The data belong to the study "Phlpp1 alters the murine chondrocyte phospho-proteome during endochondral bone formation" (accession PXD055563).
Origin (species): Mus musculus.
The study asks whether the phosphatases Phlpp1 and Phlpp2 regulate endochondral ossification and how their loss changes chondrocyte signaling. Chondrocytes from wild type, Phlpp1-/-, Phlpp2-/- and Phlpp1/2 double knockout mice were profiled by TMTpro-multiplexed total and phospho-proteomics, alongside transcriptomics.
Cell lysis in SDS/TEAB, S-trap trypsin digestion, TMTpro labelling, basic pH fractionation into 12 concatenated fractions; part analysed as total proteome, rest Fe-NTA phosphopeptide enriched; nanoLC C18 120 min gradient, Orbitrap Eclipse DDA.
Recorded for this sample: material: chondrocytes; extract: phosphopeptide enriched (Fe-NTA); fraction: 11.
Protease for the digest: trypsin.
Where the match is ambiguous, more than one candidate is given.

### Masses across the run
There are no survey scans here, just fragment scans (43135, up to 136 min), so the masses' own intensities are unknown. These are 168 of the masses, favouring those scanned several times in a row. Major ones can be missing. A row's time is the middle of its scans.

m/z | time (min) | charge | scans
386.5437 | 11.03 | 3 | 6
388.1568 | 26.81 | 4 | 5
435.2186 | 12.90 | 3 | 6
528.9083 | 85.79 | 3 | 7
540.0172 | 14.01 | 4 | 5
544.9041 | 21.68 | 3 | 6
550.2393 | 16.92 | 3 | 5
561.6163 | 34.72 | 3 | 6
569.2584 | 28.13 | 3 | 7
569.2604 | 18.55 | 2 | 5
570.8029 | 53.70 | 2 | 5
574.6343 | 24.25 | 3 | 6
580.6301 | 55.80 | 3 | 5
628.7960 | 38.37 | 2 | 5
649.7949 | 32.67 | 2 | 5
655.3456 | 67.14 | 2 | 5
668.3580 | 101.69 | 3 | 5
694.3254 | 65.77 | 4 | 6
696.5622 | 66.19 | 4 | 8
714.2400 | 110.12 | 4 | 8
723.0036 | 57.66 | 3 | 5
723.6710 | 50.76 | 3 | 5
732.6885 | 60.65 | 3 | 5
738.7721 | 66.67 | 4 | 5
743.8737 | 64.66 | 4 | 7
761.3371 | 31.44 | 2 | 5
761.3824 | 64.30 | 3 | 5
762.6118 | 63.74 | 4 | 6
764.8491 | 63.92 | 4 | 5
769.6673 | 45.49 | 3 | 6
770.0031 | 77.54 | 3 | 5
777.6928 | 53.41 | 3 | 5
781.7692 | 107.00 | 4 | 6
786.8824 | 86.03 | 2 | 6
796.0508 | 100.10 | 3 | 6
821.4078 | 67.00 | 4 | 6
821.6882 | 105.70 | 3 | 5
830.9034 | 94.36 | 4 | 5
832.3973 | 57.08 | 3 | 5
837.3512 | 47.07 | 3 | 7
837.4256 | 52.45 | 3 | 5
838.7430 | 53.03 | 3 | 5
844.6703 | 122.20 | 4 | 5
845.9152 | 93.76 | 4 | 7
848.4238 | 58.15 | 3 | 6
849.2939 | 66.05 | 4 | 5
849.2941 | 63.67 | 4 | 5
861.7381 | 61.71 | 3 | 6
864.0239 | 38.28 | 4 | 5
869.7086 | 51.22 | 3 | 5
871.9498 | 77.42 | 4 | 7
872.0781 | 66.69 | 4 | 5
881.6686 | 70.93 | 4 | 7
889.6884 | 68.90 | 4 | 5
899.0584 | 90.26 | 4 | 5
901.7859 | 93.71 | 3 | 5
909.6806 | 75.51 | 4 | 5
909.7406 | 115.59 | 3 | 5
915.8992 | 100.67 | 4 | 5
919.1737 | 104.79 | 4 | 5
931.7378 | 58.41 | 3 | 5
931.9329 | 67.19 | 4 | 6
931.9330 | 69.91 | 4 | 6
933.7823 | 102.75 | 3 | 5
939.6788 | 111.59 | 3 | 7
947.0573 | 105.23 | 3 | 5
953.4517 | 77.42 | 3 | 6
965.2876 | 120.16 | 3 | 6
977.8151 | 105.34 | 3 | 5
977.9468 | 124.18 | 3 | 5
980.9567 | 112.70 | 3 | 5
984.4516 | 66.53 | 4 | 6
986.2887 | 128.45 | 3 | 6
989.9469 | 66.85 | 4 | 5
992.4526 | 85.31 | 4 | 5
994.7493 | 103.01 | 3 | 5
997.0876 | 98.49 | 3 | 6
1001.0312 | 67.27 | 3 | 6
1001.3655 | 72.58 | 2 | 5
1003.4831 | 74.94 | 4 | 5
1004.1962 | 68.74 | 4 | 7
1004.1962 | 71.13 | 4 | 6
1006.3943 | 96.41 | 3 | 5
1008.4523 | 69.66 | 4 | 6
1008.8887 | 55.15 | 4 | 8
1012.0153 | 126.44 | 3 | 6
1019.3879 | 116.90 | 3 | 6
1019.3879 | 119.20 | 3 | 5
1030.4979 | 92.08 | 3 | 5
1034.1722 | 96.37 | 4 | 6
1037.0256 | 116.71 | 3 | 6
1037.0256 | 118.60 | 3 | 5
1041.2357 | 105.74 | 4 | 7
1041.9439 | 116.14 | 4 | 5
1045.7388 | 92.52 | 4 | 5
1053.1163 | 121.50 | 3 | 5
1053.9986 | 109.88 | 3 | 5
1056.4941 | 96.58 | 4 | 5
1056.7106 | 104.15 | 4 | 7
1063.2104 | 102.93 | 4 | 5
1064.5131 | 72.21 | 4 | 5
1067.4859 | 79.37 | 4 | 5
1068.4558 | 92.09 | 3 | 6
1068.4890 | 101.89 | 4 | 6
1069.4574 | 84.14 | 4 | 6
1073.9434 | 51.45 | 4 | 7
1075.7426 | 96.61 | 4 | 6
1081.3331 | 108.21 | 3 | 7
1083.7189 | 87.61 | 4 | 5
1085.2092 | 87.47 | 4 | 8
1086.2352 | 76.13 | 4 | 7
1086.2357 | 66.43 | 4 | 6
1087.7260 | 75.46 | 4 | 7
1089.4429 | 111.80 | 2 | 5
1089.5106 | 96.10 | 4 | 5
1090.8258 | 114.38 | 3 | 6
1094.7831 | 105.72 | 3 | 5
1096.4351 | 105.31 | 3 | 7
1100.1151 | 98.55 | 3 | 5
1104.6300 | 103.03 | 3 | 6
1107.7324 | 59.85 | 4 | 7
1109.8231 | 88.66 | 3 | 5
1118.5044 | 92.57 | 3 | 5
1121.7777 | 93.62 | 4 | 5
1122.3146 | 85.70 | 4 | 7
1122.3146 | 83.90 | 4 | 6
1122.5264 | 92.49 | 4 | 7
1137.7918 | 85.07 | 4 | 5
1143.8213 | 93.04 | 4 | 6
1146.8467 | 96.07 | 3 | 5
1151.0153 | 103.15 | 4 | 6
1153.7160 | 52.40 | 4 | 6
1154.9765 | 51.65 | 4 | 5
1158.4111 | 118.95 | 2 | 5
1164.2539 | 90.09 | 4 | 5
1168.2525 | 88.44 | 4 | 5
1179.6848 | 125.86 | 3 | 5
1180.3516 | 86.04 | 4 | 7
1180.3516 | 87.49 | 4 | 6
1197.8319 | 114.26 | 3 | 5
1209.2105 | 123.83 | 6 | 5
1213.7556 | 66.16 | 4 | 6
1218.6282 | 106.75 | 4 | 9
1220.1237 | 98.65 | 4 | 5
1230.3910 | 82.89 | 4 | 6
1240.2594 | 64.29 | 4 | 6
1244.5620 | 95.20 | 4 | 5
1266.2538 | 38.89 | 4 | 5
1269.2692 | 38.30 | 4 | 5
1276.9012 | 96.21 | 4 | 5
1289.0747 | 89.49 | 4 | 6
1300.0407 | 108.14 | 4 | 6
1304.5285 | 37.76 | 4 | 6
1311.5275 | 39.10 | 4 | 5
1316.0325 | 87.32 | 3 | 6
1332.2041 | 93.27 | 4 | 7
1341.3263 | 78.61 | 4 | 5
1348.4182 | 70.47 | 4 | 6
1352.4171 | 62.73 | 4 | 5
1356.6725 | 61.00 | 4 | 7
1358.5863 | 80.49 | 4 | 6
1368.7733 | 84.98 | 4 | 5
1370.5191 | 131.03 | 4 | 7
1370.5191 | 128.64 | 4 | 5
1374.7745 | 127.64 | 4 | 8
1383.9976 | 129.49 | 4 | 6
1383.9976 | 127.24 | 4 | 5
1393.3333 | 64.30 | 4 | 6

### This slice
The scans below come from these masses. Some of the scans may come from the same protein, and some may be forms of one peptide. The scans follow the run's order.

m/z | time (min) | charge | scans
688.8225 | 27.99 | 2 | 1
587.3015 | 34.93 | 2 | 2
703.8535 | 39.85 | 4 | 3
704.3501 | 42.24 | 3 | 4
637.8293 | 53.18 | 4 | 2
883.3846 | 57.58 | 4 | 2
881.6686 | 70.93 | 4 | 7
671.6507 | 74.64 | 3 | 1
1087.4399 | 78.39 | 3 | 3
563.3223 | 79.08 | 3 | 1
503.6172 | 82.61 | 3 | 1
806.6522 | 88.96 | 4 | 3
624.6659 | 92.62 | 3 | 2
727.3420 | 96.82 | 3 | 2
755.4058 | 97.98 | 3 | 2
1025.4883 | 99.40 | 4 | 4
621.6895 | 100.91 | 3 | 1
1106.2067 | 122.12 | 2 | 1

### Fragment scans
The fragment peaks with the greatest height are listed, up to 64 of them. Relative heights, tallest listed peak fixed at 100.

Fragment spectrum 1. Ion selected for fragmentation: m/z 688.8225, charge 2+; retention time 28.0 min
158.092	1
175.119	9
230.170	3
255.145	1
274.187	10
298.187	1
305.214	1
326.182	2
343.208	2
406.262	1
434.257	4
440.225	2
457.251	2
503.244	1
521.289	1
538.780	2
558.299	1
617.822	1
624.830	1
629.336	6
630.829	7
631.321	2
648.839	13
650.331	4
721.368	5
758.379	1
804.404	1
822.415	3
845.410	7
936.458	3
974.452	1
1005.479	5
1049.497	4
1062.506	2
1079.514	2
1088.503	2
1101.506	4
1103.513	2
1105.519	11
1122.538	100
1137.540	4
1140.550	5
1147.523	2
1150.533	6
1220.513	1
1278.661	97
Peak labels: y1 +R 175.119; y2 +V 274.187; b1 +(+304.21)-E 434.257; b2 +S 521.289; b3 +E 650.331; b4 +A 721.368; b5 +T 822.415; b6 +N 936.458; y1-NH3 158.092; y3-H3PO4 343.208; y4-H3PO4 457.251; y5-H3PO4 558.299; y6-H3PO4 629.336; y7-H3PO4 758.379; y8-H3PO4 845.410; b5-H2O 804.404; b7-H3PO4 1005.479; a1 406.262; intact tag 305.214
Likeliest peptide: (+304.21)-ESEATNS(+79.97)VR
Assignment confidence: 99%
Protein: Transient receptor potential cation channel subfamily M member 7 (Trpm7, Q923J1)

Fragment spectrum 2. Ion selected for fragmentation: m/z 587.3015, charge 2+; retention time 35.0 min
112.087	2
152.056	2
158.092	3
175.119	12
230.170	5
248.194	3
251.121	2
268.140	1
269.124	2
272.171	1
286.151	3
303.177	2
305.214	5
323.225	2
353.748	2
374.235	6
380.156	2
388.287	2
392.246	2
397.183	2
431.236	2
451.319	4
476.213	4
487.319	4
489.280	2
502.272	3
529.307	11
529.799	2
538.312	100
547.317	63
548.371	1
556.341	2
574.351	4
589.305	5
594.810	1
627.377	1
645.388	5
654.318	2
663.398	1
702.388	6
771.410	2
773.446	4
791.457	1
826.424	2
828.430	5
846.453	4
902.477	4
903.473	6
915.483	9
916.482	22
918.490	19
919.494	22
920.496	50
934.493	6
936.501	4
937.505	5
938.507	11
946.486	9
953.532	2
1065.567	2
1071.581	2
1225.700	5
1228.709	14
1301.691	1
Peak labels: y1 +R 175.119; y2 +Q 303.177; y3 +Q 431.236; y4 +A 502.272; y5 +S 589.305; y6 +I 702.388; y1-NH3 158.092; y2-NH3 286.151; b2-H3PO4 487.319; b3-H3PO4 574.351; b3-H2O 654.318; b4-H3PO4 645.388; b5-H3PO4 773.446; precursor-H3PO4++ 538.312; immonium R-NH3 112.087; intact tag 305.214
Likeliest peptide: (+304.21)-S(+79.97)ISAQQR
Assignment confidence: 99%
Protein: Rho guanine nucleotide exchange factor 40 (Arhgef40, Q3UPH7)

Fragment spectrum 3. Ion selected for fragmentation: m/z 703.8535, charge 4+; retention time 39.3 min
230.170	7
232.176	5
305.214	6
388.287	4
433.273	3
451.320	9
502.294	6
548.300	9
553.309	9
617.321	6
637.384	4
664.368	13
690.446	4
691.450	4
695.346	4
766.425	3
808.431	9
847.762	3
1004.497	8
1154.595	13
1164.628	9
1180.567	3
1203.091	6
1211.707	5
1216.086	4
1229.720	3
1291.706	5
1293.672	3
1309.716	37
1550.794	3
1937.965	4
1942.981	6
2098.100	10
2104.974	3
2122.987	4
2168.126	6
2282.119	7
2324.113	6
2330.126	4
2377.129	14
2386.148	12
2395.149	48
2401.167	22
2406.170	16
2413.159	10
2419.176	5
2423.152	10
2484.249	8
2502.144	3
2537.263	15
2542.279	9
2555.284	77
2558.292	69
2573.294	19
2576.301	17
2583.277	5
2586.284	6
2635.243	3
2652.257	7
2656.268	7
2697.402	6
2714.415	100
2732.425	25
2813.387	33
Peak labels: y1 +K(+304.21) 451.320; y3 +GE 637.384; y4 +E 766.425; y8 1164.628; y9 +E 1293.672; y14 2098.100; b2 +(+304.21)-GA 433.273; b3 +D 548.300; b4-H3PO4 617.321; b10-H3PO4 1550.794; intact tag 305.214
Likeliest peptide: (+304.21)-GADS(+79.97)GGEK(+304.21)EEGANREGEK(+304.21)
Assignment confidence: 90%
Protein: Protein PBDC1 (Pbdc1, Q9D0B6)

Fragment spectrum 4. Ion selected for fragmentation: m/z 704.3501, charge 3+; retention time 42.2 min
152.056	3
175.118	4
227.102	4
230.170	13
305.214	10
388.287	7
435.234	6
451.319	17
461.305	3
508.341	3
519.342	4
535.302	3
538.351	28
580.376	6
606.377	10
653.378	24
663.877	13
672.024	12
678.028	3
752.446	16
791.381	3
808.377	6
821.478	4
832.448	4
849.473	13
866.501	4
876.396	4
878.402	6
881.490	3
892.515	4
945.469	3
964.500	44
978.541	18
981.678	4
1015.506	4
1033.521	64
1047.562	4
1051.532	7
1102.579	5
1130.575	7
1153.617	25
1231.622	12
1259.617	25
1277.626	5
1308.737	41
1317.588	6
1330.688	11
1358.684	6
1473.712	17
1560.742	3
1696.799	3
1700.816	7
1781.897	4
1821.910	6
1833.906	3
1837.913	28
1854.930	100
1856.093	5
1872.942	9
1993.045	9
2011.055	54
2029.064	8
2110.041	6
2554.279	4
Peak labels: y1 +K(+304.21) 451.319; y2 +S 538.351; y3 +D 653.378; y4 +V 752.446; y5 +E 881.490; y6 +P 978.541; b5 849.473; b6 +D 964.500; y7-H3PO4 1047.562; b5-NH3 832.448; b7-H3PO4 1033.521; b8-H3PO4 1130.575; b9-H3PO4 1259.617; b10-H3PO4 1358.684; b11-H3PO4 1473.712; b12-H3PO4 1560.742; a5 821.478; intact tag 305.214
Likeliest peptide: (+304.21)-RASTEDS(+79.97)PEVDSK(+304.21) selected as M+2
Assignment confidence: 99%
Protein: Transient receptor potential cation channel subfamily M member 7 (Trpm7, Q923J1)

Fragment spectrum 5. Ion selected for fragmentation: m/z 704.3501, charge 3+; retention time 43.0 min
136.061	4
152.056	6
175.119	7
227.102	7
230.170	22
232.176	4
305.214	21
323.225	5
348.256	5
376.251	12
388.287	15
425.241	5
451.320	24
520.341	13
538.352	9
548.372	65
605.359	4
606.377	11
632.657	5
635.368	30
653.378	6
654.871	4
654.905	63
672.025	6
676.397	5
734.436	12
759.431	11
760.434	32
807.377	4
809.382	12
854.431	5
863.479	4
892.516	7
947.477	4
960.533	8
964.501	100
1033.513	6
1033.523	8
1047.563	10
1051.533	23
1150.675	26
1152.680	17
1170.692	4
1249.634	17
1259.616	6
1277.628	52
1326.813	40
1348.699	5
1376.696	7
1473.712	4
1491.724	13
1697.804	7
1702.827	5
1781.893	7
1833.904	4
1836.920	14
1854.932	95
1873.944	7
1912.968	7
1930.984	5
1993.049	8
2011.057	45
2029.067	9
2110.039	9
Peak labels: y1 +K(+304.21) 451.320; b5++ 425.241; b6 +D 964.501; b7 +S 1051.533; b9 +PE 1277.628; b10 +V 1376.696; b11 +D 1491.724; y2-H3PO4 520.341; y3-H3PO4 635.368; y4-H3PO4 734.436; y5-H3PO4 863.479; y6-H3PO4 960.533; y7-H3PO4 1047.563; b6-NH3 947.477; b7-H2O 1033.523; b9-H2O 1259.616; b11-H2O 1473.712; a9 1249.634; a10 1348.699; intact tag 305.214
Likeliest peptide: (+304.21)-RASTEDSPEVDS(+79.97)K(+304.21) selected as M+2
Assignment confidence: 99%
Protein: Transient receptor potential cation channel subfamily M member 7 (Trpm7, Q923J1)

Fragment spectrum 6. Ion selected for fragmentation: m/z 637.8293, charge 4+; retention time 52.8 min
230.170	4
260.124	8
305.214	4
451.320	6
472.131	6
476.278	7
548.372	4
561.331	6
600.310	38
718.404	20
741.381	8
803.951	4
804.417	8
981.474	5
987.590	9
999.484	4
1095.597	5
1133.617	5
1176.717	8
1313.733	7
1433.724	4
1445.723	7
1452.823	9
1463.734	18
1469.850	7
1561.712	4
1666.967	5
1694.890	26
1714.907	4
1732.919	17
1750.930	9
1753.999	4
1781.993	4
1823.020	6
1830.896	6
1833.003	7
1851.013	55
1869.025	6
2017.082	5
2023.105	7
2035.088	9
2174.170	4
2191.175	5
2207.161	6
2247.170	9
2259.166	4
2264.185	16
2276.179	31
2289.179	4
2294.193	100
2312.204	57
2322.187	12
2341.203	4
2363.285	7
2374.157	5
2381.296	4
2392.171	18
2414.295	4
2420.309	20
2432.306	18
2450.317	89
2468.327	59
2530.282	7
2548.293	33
Peak labels: y3 +PGS 260.124; y6 +PSR 600.310; y16 1561.712; y18 +LR 1830.896; b2 +(+304.21)-GN 476.278; b4 +LE 718.404; b6 +LR 987.590; b11 1469.850; b15 1781.993; b19 2289.179; y11-H3PO4 981.474; y16-H3PO4 1463.734; y18-H3PO4 1732.919; b11-NH3 1452.823; b13-NH3++ 803.951; b16-H3PO4 1851.013; b18-H3PO4 2035.088; a15 1753.999; precursor 2548.293; intact tag 305.214
Likeliest peptide: (+304.21)-GNLELRPGATRPGASS(+79.97)PSRPGS
Assignment confidence: 85%
Protein: CDK5 regulatory subunit-associated protein 2 (Cdk5rap2, Q8K389)

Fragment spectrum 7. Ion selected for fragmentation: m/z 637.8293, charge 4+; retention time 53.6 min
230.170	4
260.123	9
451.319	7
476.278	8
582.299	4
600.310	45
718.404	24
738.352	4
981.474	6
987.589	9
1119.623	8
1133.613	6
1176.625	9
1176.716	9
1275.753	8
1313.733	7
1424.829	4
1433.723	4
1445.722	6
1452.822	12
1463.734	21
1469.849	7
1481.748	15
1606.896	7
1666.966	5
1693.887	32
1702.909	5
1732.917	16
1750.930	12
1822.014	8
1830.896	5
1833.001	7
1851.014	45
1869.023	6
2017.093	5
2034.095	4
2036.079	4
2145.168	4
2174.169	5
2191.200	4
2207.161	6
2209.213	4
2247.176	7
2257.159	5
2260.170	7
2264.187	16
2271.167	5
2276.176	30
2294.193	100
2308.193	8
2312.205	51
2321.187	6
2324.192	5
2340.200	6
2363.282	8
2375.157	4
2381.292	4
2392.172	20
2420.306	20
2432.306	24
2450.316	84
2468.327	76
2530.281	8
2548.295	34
Same precursor as scan 6. The peaks in common include that scan's b2, b4, b6, b11, y3, y6 and y18.
Peak labels: y3 +PGS 260.123; y6 +PSR 600.310; y18 1830.896; b2 +(+304.21)-GN 476.278; b4 +LE 718.404; b6 +LR 987.589; b11 1469.849; y6-H2O 582.299; y11-H3PO4 981.474; y16-H3PO4 1463.734; y18-H3PO4 1732.917; b11-NH3 1452.822; b13-NH3 1606.896; b16-H3PO4 1851.014; b19-H3PO4 2191.200; b19-H2O 2271.167; precursor 2548.295
Likeliest peptide: (+304.21)-GNLELRPGATRPGASS(+79.97)PSRPGS
Assignment confidence: 80%
Alternatives: (+304.21)-GNLELRPGATRPGAS(+79.97)SPSRPGS (confidence 10%)
Positional isomers that this scan does not fully resolve.
Protein: CDK5 regulatory subunit-associated protein 2 (Cdk5rap2, Q8K389)

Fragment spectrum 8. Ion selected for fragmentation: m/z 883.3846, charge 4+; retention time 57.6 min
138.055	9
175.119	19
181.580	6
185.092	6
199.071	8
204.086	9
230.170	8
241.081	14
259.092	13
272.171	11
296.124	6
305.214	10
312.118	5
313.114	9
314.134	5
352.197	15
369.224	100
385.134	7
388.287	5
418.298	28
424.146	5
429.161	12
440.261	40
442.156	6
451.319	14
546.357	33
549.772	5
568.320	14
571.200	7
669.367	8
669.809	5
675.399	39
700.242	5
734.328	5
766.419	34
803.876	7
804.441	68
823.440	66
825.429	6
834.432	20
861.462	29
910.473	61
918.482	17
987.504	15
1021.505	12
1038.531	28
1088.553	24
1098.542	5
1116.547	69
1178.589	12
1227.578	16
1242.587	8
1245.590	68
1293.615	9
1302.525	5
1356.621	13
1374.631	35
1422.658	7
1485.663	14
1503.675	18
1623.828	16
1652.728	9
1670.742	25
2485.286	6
Peak labels: y1 +R 175.119; y5++ 352.197; b2 +EE 259.092; b2-H2O 241.081
Likeliest peptide: EEEEEEEEGHYPPAPPPYSETDSQASRERR
Assignment confidence: 60%
Protein: Lipolysis-stimulated lipoprotein receptor (Lsr, Q99KG5), if the peptide is right

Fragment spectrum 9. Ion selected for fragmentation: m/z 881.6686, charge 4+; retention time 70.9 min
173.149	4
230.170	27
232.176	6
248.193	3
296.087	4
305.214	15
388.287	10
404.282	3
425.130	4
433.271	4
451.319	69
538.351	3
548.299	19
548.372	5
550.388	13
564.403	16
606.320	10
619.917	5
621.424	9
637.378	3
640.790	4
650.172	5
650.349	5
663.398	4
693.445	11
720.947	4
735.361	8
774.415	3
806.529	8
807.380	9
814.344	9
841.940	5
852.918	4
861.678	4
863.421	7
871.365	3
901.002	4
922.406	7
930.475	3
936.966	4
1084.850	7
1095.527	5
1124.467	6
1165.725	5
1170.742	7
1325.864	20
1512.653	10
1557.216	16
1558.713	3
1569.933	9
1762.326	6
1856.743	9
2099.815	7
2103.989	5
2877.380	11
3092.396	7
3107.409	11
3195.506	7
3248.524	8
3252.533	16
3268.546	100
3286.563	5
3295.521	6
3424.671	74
Peak labels: no assignments
Likeliest peptide: unassigned

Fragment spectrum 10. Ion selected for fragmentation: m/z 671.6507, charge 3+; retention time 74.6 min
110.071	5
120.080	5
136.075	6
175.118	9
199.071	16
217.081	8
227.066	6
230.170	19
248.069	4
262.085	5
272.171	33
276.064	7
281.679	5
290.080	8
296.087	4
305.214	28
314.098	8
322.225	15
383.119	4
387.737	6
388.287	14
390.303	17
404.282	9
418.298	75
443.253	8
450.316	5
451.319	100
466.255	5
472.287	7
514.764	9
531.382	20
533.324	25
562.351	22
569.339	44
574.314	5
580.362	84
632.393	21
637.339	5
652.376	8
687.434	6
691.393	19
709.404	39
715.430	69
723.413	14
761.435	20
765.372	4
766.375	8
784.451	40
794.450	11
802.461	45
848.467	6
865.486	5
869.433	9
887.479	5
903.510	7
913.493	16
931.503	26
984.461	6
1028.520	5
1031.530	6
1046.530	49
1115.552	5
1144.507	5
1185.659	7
Peak labels: y1 +K(+304.21) 451.319; y2 +E 580.362; y3 +E 709.404; y4 +C(+57.02) 869.433; y5 +D 984.461; b1 +(+304.21)-I 418.298; b2 +L 531.382; b7 1144.507; y2-H2O 562.351; y2-H2O++ 281.679; y3-H2O 691.393; b4-H3PO4 715.430; b5-H3PO4 802.461; b6-H3PO4 931.503; b7-H3PO4 1046.530; a1 390.303; int SE-H2O 199.071; int SE 217.081; int DC(+57.02)-CO 248.069; int C(+57.02)E-CO 262.085; int DC(+57.02) 276.064; int C(+57.02)E 290.080; intact tag 305.214
Likeliest peptide: (+304.21)-ILS(+79.97)DSEDC(+57.02)EEK(+304.21)
Assignment confidence: 85%
Alternatives: (+304.21)-ILSDS(+79.97)EDC(+57.02)EEK(+304.21) (confidence 15%)
Positional isomers that this scan does not fully resolve.
Protein: Bromodomain and WD repeat-containing protein 1 (Brwd1, Q921C3)

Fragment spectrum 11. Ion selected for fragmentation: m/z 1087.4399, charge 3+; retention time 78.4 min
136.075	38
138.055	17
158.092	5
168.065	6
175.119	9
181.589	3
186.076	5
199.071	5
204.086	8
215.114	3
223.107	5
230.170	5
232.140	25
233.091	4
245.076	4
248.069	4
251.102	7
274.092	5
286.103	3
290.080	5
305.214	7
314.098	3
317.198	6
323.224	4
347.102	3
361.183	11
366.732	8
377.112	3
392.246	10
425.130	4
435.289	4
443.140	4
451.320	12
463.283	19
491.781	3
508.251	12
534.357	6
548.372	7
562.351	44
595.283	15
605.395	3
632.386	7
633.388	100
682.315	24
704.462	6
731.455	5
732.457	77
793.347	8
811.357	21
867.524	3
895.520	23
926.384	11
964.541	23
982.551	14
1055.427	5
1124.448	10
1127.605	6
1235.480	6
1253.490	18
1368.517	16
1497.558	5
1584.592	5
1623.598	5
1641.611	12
Peak labels: y1 +R 175.119; y2 +G 232.140; y3 +E 361.183; y4 +F 508.251; y5 +S 595.283; y6 +S 682.315; y7 +E 811.357; y8 +D 926.384; y9 +E 1055.427; b1 +(+304.21)-S 392.246; b2 +A 463.283; b3 +V 562.351; b4 +A 633.388; b5 +V 732.457; b6 +Y 895.520; b7 +S 982.551; y1-NH3 158.092; y2-NH3 215.114; y7-H2O 793.347; y10-H3PO4 1124.448; y11-H3PO4 1253.490; y12-H3PO4 1368.517; y13-H3PO4 1497.558; y14-H3PO4 1584.592; y15-H3PO4 1641.611; b7-H2O 964.541; b8-H2O 1127.605; a2 435.289; a3 534.357; a4 605.395; a5 704.462; a6 867.524; int YS-CO 223.107; int YS-H2O 233.091; int ED 245.076; int SC(+57.02) 248.069; int YS 251.102; int C(+57.02)E 290.080; int C(+57.02)EG 347.102; int SC(+57.02)E 377.112; immonium Y 136.075; intact tag 305.214
Likeliest peptide: (+304.21)-SAVAVYSYSC(+57.02)EGSEDES(+79.97)EDESSFEGR
Assignment confidence: 99%
Protein: Alpha-ketoglutarate-dependent dioxygenase FTO (Fto, Q8BGW1)

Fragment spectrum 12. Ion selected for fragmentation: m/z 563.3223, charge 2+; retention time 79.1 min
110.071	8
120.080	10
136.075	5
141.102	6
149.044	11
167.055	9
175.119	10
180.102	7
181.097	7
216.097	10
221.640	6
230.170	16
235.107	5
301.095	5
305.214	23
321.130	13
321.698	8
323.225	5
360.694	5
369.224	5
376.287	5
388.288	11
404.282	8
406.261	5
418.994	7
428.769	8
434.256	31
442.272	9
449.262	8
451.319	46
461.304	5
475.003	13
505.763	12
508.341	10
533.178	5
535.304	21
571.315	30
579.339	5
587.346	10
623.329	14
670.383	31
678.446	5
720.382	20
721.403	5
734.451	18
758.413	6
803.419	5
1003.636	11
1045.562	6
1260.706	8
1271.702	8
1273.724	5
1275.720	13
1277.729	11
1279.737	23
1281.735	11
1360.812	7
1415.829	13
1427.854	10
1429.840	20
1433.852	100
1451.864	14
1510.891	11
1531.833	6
Peak labels: no assignments
Likeliest peptide: no confident match

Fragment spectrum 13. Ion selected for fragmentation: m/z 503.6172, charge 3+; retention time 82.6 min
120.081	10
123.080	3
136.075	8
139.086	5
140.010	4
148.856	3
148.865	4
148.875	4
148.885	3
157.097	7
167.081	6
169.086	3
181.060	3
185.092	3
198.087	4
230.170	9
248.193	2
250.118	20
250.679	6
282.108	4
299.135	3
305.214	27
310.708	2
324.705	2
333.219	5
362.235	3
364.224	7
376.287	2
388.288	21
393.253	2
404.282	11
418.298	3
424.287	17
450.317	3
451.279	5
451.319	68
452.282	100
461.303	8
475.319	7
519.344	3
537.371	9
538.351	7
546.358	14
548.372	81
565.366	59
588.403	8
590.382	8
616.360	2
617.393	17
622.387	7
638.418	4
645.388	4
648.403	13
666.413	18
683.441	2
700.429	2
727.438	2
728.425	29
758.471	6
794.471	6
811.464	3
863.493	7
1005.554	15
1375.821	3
Peak labels: y1 +K(+304.21) 451.319; y2 +P 548.372; b1 +(+304.21)-F 452.282; b2 +L 565.366; b3 +T 666.413; b4 +Q 794.471; y3-H3PO4 617.393; b3-H2O 648.403; b5-H3PO4 863.493; a1 424.287; a2 537.371; a3 638.418; immonium F 120.081; intact tag 305.214
Likeliest peptide: (+304.21)-FLTQS(+79.97)PK(+304.21)
Assignment confidence: 99%
Protein: Lysosomal-trafficking regulator (Lyst, P97412)

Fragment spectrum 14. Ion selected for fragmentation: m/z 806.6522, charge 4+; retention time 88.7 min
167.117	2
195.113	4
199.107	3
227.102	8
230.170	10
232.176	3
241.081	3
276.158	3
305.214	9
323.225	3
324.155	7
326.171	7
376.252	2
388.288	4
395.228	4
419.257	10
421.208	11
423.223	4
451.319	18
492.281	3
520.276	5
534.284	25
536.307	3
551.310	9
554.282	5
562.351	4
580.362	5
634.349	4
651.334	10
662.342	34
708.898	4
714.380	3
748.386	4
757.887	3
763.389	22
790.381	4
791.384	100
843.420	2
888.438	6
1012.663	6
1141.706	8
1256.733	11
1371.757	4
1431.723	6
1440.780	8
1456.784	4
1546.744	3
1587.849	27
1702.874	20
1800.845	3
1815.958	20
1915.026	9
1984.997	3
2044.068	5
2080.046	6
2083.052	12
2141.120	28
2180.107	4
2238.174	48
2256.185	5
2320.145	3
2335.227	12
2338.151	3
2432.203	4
Peak labels: y1 +K(+304.21) 451.319; y2 +E 580.362; y3 +K(+304.21) 1012.663; y4 +E 1141.706; y5 +D 1256.733; y6 +D 1371.757; y8++ +FS(+79.97) 843.420; y9 +D 1800.845; b1 +(+304.21)-N 419.257; b2 +D 534.284; b3 +Q 662.342; b4 +E 791.384; b5 +P 888.438; y2-H2O 562.351; y7-H3PO4 1440.780; y8-H3PO4 1587.849; y9-H3PO4 1702.874; y10-H3PO4 1815.958; y11-H3PO4 1915.026; y12-H3PO4 2044.068; y13-H3PO4 2141.120; y14-H3PO4 2238.174; y15-H3PO4 2335.227; a3 634.349; a4 763.389; int PP-CO 167.117; int PP 195.113; int EP-CO 199.107; int EP 227.102; int EPP 324.155; int PEV 326.171; int EPPP 421.208; int PPEV 423.223; int PPPEV 520.276; int PPEVL 536.307; int PEVLD 554.282; int PPEVLD 651.334; intact tag 305.214
Likeliest peptide: (+304.21)-NDQEPPPEVLDFS(+79.97)DDEK(+304.21)EK(+304.21)
Assignment confidence: 99%
Protein: H/ACA ribonucleoprotein complex non-core subunit NAF1 (Naf1, Q3UMQ8)

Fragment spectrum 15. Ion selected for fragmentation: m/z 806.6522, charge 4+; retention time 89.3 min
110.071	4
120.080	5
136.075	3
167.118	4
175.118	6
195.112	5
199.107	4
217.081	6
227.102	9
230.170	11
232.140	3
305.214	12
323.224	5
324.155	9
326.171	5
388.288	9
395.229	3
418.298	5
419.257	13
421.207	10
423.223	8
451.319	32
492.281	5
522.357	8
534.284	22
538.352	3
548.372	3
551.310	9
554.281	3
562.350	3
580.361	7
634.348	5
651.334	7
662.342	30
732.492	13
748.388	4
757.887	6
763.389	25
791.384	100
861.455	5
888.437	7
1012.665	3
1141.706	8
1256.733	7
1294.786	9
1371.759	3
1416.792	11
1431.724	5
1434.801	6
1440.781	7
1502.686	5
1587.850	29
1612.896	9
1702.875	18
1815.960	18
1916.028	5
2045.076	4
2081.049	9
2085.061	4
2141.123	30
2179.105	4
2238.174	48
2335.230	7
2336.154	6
Same precursor as scan 14. The peaks in common include that scan's b4, b5, y1, y2, y3, y4, y5 and y6.
Peak labels: y1 +K(+304.21) 451.319; y2 +E 580.361; y3 +K(+304.21) 1012.665; y4 +E 1141.706; y5 +D 1256.733; y6 +D 1371.759; y14 2336.154; b1 +(+304.21)-N 419.257; b2 +D 534.284; b3 +Q 662.342; b4 +E 791.384; b5 +P 888.437; y2-H2O 562.350; y7-H3PO4 1440.781; y8-H3PO4 1587.850; y9-H3PO4 1702.875; y10-H3PO4 1815.960; y13-H3PO4 2141.123; y14-H3PO4 2238.174; y15-H3PO4 2335.230; a3 634.348; a4 763.389; int PP-CO 167.118; int PP 195.112; int EP-CO 199.107; int EP 227.102; int EPP 324.155; int PEV 326.171; int EPPP 421.207; int PPEV 423.223; int PEVLD 554.281; int PPEVLD 651.334; immonium F 120.080; intact tag 305.214
Likeliest peptide: (+304.21)-NDQEPPPEVLDFS(+79.97)DDEK(+304.21)EK(+304.21)
Assignment confidence: 99%
Protein: H/ACA ribonucleoprotein complex non-core subunit NAF1 (Naf1, Q3UMQ8)

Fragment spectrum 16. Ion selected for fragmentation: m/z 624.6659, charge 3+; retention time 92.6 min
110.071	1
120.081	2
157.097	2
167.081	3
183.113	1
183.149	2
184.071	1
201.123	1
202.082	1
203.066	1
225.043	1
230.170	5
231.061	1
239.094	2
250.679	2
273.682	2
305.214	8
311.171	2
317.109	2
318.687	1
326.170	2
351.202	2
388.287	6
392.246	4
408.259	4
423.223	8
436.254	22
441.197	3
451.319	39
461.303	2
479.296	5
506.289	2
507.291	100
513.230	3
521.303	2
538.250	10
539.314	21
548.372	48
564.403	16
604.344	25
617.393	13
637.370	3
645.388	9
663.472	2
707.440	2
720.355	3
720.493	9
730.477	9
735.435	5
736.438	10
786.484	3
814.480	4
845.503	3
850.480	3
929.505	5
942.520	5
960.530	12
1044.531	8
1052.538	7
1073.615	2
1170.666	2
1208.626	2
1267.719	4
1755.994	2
Peak labels: y1 +K(+304.21) 451.319; y2 +P 548.372; b1 +(+304.21)-M 436.254; b2 +A 507.291; b3 +P 604.344; b5 +PI 814.480; b6 +D 929.505; b7 +D 1044.531; y3-H3PO4 617.393; y4-H3PO4 730.477; y5-H3PO4 845.503; y6-H3PO4 960.530; y7-H3PO4 1073.615; y8-H3PO4 1170.666; y9-H3PO4 1267.719; a1 408.259; a2 479.296; a5 786.484; int DD-CO 203.066; int DD 231.061; int PID 326.170; int PPID 423.223; int PIDD 441.197; int PPIDD 538.250; intact tag 305.214
Likeliest peptide: (+304.21)-MAPPIDDLS(+79.97)PK(+304.21)
Assignment confidence: 99%
Protein: PHD finger protein 3 (Phf3, B2RQG2)

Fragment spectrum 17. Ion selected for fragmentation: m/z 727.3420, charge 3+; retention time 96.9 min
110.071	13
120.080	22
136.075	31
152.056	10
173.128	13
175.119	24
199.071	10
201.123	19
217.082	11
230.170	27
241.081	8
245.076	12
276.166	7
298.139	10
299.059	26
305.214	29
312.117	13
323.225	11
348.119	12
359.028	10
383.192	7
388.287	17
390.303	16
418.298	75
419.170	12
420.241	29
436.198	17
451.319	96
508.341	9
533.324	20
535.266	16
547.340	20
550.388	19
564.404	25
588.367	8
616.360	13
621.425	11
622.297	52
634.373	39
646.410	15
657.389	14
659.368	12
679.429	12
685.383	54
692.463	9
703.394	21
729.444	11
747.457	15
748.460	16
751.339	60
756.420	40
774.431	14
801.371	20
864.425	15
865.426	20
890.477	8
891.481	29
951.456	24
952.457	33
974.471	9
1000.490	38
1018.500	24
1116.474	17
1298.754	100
Peak labels: y1 +R 175.119; y2 +T 276.166; y3 +C(+57.02) 436.198; y4 +V 535.266; y5 +S 622.297; y6 +E 751.339; y7 +L 864.425; y8 +S 951.456; b1 +(+304.21)-L 418.298; b4 +TS(+79.97)D 801.371; b7 +AED 1116.474; y3-NH3 419.170; b3-H3PO4 588.367; b4-H3PO4 703.394; b5-H3PO4 774.431; b7-H3PO4 1018.500; a1 390.303; intact tag 305.214
Likeliest peptide: (+304.21)-LTS(+79.97)DAEDLSLESVC(+57.02)TR
Assignment confidence: 65%
Alternatives: (+304.21)-LT(+79.97)SDAEDLSLESVC(+57.02)TR (confidence 35%)
Positional isomers that this scan does not fully resolve.
Protein: Bromodomain and WD repeat-containing protein 1 (Brwd1, Q921C3)

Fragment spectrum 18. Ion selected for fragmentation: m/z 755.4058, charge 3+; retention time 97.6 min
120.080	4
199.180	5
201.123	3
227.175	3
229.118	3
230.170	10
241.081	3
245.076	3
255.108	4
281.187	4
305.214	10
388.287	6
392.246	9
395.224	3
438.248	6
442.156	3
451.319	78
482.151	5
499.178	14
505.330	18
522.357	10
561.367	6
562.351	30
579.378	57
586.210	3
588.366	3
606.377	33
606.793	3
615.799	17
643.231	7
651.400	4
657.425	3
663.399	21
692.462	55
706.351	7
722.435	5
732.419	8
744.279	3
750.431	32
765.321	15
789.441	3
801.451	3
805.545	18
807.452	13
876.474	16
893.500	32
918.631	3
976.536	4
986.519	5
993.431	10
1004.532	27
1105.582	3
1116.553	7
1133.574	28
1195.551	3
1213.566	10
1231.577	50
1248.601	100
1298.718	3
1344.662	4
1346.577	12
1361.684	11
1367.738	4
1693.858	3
Peak labels: y1 +K(+304.21) 451.319; y2 +Q 579.378; y3 +L 692.462; y4 +L 805.545; y5 +L 918.631; b1 +(+304.21)-S 392.246; b2 +L 505.330; b3 +T 606.377; b4 +G 663.399; b5 +S 750.431; b6 +G 807.452; b10 1346.577; y2-H2O 561.367; y2-NH3 562.351; b3-H2O 588.366; b5-H2O 732.419; b6-H2O 789.441; b7-H3PO4 876.474; b8-H3PO4 1004.532; b9-H3PO4 1133.574; b10-H3PO4 1248.601; b11-H3PO4 1361.684; a5 722.435; int LL-CO 199.180; int DL-CO 201.123; int LL 227.175; int DL 229.118; int ED 245.076; intact tag 305.214
Likeliest peptide: (+304.21)-SLTGSGS(+79.97)QEDLLLQK(+304.21)
Assignment confidence: 98%
Protein: CDK5 regulatory subunit-associated protein 2 (Cdk5rap2, Q8K389)

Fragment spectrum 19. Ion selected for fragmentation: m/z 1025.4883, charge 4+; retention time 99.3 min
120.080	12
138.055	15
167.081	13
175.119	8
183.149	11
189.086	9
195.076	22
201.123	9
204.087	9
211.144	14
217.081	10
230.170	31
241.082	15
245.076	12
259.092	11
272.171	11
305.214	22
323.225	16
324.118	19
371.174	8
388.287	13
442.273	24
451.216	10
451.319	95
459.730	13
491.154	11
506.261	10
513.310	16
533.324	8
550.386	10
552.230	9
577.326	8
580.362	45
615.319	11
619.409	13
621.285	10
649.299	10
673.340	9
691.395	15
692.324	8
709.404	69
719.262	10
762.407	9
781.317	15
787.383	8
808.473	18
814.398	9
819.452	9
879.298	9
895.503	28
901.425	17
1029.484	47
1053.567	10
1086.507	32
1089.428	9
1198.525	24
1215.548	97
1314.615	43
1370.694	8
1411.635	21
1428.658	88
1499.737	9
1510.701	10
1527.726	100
Peak labels: y1 +K(+304.21) 451.319; y2 +E 580.362; y3 +E 709.404; y4 +V 808.473; y5 +S 895.503; y7 +SA 1053.567; y10 +SET 1370.694; b1 +(+304.21)-H 442.273; b2 +A 513.310; b3 +C(+57.02) 673.340; b4 +N 787.383; b5 +N 901.425; b5++ 451.216; b6 +Q 1029.484; b7 +G 1086.507; b8 +E 1215.548; b9 +V 1314.615; b10 +N 1428.658; b11 +V 1527.726; y3-H2O 691.395; b8-NH3 1198.525; b9-NH3++ 649.299; b10-NH3 1411.635; b11-NH3 1510.701; a11 1499.737; int PL-CO 183.149; int TS 189.086; int LS 201.123; int PL 211.144; int SE 217.081; int EE-H2O 241.082; int EE 259.092; int C(+57.02)PL 371.174; int PS(+79.97)PE 491.154; int PS(+79.97)PELD 719.262; intact tag 305.214
Likeliest peptide: (+304.21)-HAC(+57.02)NNQGEVNVPS(+79.97)PELDC(+57.02)PLLSETSASVEEK(+304.21)
Assignment confidence: 98%
Protein: PHD finger protein 3 (Phf3, B2RQG2)

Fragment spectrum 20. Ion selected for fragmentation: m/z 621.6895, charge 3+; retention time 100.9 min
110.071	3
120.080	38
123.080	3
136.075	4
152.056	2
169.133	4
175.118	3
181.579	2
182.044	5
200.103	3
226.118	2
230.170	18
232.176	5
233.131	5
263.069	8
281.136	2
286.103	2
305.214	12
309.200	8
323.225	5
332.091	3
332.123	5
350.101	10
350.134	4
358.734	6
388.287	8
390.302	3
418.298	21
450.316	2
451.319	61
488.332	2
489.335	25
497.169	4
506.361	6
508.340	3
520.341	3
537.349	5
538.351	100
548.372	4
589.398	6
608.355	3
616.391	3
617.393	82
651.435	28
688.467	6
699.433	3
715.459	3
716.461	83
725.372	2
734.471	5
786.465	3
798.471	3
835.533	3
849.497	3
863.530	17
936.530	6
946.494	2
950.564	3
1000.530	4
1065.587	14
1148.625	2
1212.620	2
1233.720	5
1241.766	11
Peak labels: y1 +K(+304.21) 451.319; y2 +S 538.351; y3 +I 651.435; y4 +M(+15.99) 798.471; y6 +SD 1000.530; b1 +(+304.21)-L 418.298; b2 +A 489.335; b3 +Q 617.393; b4 +V 716.461; b5 +F 863.530; b6 +S 950.564; b7 +D 1065.587; b8 +M(+15.99) 1212.620; y2-H2O 520.341; y4-CH4SO 734.471; y5-CH4SO 849.497; y6-CH4SO 936.530; b4-NH3 699.433; b8-CH4SO 1148.625; a1 390.302; a3 589.398; a4 688.467; a5 835.533; int AQ 200.103; int DM(+15.99) 263.069; int SDM(+15.99)-H2O 332.091; int FSD-H2O 332.123; int SDM(+15.99) 350.101; int FSD 350.134; int FSDM(+15.99) 497.169; immonium F 120.080; intact tag 305.214
Likeliest peptide: (+304.21)-LAQVFSDM(+15.99)ISK(+304.21)
Assignment confidence: 99%
Protein: Transferrin receptor protein 1 (Tfrc, Q62351)

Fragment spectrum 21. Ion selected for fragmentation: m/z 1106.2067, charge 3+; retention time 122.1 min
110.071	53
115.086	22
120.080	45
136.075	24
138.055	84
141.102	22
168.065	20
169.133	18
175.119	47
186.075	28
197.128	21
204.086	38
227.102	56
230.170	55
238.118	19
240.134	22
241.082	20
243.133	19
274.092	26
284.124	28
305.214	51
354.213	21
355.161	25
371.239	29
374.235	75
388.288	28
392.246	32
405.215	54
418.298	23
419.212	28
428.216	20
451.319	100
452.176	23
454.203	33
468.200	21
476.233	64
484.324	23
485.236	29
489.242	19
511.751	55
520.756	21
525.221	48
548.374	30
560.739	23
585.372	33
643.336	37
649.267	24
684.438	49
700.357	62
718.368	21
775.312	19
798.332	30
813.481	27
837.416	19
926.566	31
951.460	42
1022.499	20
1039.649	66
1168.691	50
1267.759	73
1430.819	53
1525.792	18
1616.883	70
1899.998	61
Peak labels: y1 +R 175.119; y3 +PV 371.239; y4 +L 484.324; y5 +T 585.372; y6 +V 684.438; y7 +E 813.481; y8 +L 926.566; y9 +L 1039.649; y10 +E 1168.691; y11 +V 1267.759; y12 +Y 1430.819; y14 +GE 1616.883; y17 +GPE 1899.998; b5 798.332; b6++ +H 468.200; b7++ +N 525.221; b8++ +A 560.739; y3-NH3 354.213; b4-H3PO4 643.336; b5-H3PO4 700.357; b6-H3PO4 837.416; b6-H3PO4++ 419.212; b7-H3PO4 951.460; b7-H3PO4++ 476.233; b8-H3PO4 1022.499; b8-H3PO4++ 511.751; int PV-CO 169.133; int PV 197.128; int PE 227.102; int APA 240.134; int EL 243.133; int EGP 284.124; int PAEG 355.161; immonium H 110.071; immonium Y 136.075; intact tag 305.214
Likeliest peptide: (+304.21)-S(+79.97)PGDGHNAPAEGPEGEYVELLEVTLPVR
Assignment confidence: 99%
Protein: Rho guanine nucleotide exchange factor 40 (Arhgef40, Q3UPH7)

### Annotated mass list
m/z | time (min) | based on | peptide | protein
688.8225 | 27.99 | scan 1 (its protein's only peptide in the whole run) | (+304.21)-ESEATNS(+79.97)VR | Trpm7 (rests on one peptide)
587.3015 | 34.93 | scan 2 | (+304.21)-S(+79.97)ISAQQR | Arhgef40
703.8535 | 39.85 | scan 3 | (+304.21)-GADS(+79.97)GGEK(+304.21)EEGANREGEK(+304.21) | Pbdc1
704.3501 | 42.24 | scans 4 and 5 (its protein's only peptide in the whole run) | (+304.21)-RASTEDS(+79.97)PEVDSK(+304.21) selected as M+2 | Trpm7 (rests on one peptide)
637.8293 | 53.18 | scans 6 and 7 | (+304.21)-GNLELRPGATRPGASS(+79.97)PSRPGS | Cdk5rap2
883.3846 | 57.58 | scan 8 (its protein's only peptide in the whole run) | EEEEEEEEGHYPPAPPPYSETDSQASRERR (uncertain) | Lsr, if the peptide is right (rests on one peptide)
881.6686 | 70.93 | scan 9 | unlabelled | -
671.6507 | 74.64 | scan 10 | (+304.21)-ILS(+79.97)DSEDC(+57.02)EEK(+304.21) (site uncertain) | Brwd1
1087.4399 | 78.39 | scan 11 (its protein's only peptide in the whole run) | (+304.21)-SAVAVYSYSC(+57.02)EGSEDES(+79.97)EDESSFEGR | Fto (rests on one peptide)
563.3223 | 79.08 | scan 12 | unlabelled | -
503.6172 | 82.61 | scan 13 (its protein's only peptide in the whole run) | (+304.21)-FLTQS(+79.97)PK(+304.21) | Lyst (rests on one peptide)
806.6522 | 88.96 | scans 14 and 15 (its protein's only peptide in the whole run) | (+304.21)-NDQEPPPEVLDFS(+79.97)DDEK(+304.21)EK(+304.21) | Naf1 (rests on one peptide)
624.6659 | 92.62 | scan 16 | (+304.21)-MAPPIDDLS(+79.97)PK(+304.21) | Phf3
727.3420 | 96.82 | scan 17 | (+304.21)-LTS(+79.97)DAEDLSLESVC(+57.02)TR (site uncertain) | Brwd1
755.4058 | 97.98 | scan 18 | (+304.21)-SLTGSGS(+79.97)QEDLLLQK(+304.21) | Cdk5rap2
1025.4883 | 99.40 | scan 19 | (+304.21)-HAC(+57.02)NNQGEVNVPS(+79.97)PELDC(+57.02)PLLSETSASVEEK(+304.21) | Phf3
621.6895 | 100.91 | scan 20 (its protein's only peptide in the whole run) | (+304.21)-LAQVFSDM(+15.99)ISK(+304.21) | Tfrc (rests on one peptide)
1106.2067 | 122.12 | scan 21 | (+304.21)-S(+79.97)PGDGHNAPAEGPEGEYVELLEVTLPVR | Arhgef40

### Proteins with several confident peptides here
- Scans 1, 4 and 5: 2 peptides of Transient receptor potential cation channel subfamily M member 7 (Trpm7, Q923J1). These scans cover residues 1500-1512 and 1852-1860 of its 1863 residues.
- Scans 2 and 21: 2 peptides of Rho guanine nucleotide exchange factor 40 (Arhgef40, Q3UPH7). These scans cover residues 226-253 and 1080-1086 of its 1517 residues.
- Scans 6, 7 and 18: 2 peptides of CDK5 regulatory subunit-associated protein 2 (Cdk5rap2, Q8K389). These scans cover residues 479-493 and 1801-1822 of its 1822 residues.
- Scans 10 and 17: 2 peptides of Bromodomain and WD repeat-containing protein 1 (Brwd1, Q921C3). These scans cover residues 1808-1818 and 1925-1940 of its 2304 residues.
- Scans 16 and 19: 2 peptides of PHD finger protein 3 (Phf3, B2RQG2). These scans cover residues 237-267 and 1104-1114 of its 2025 residues.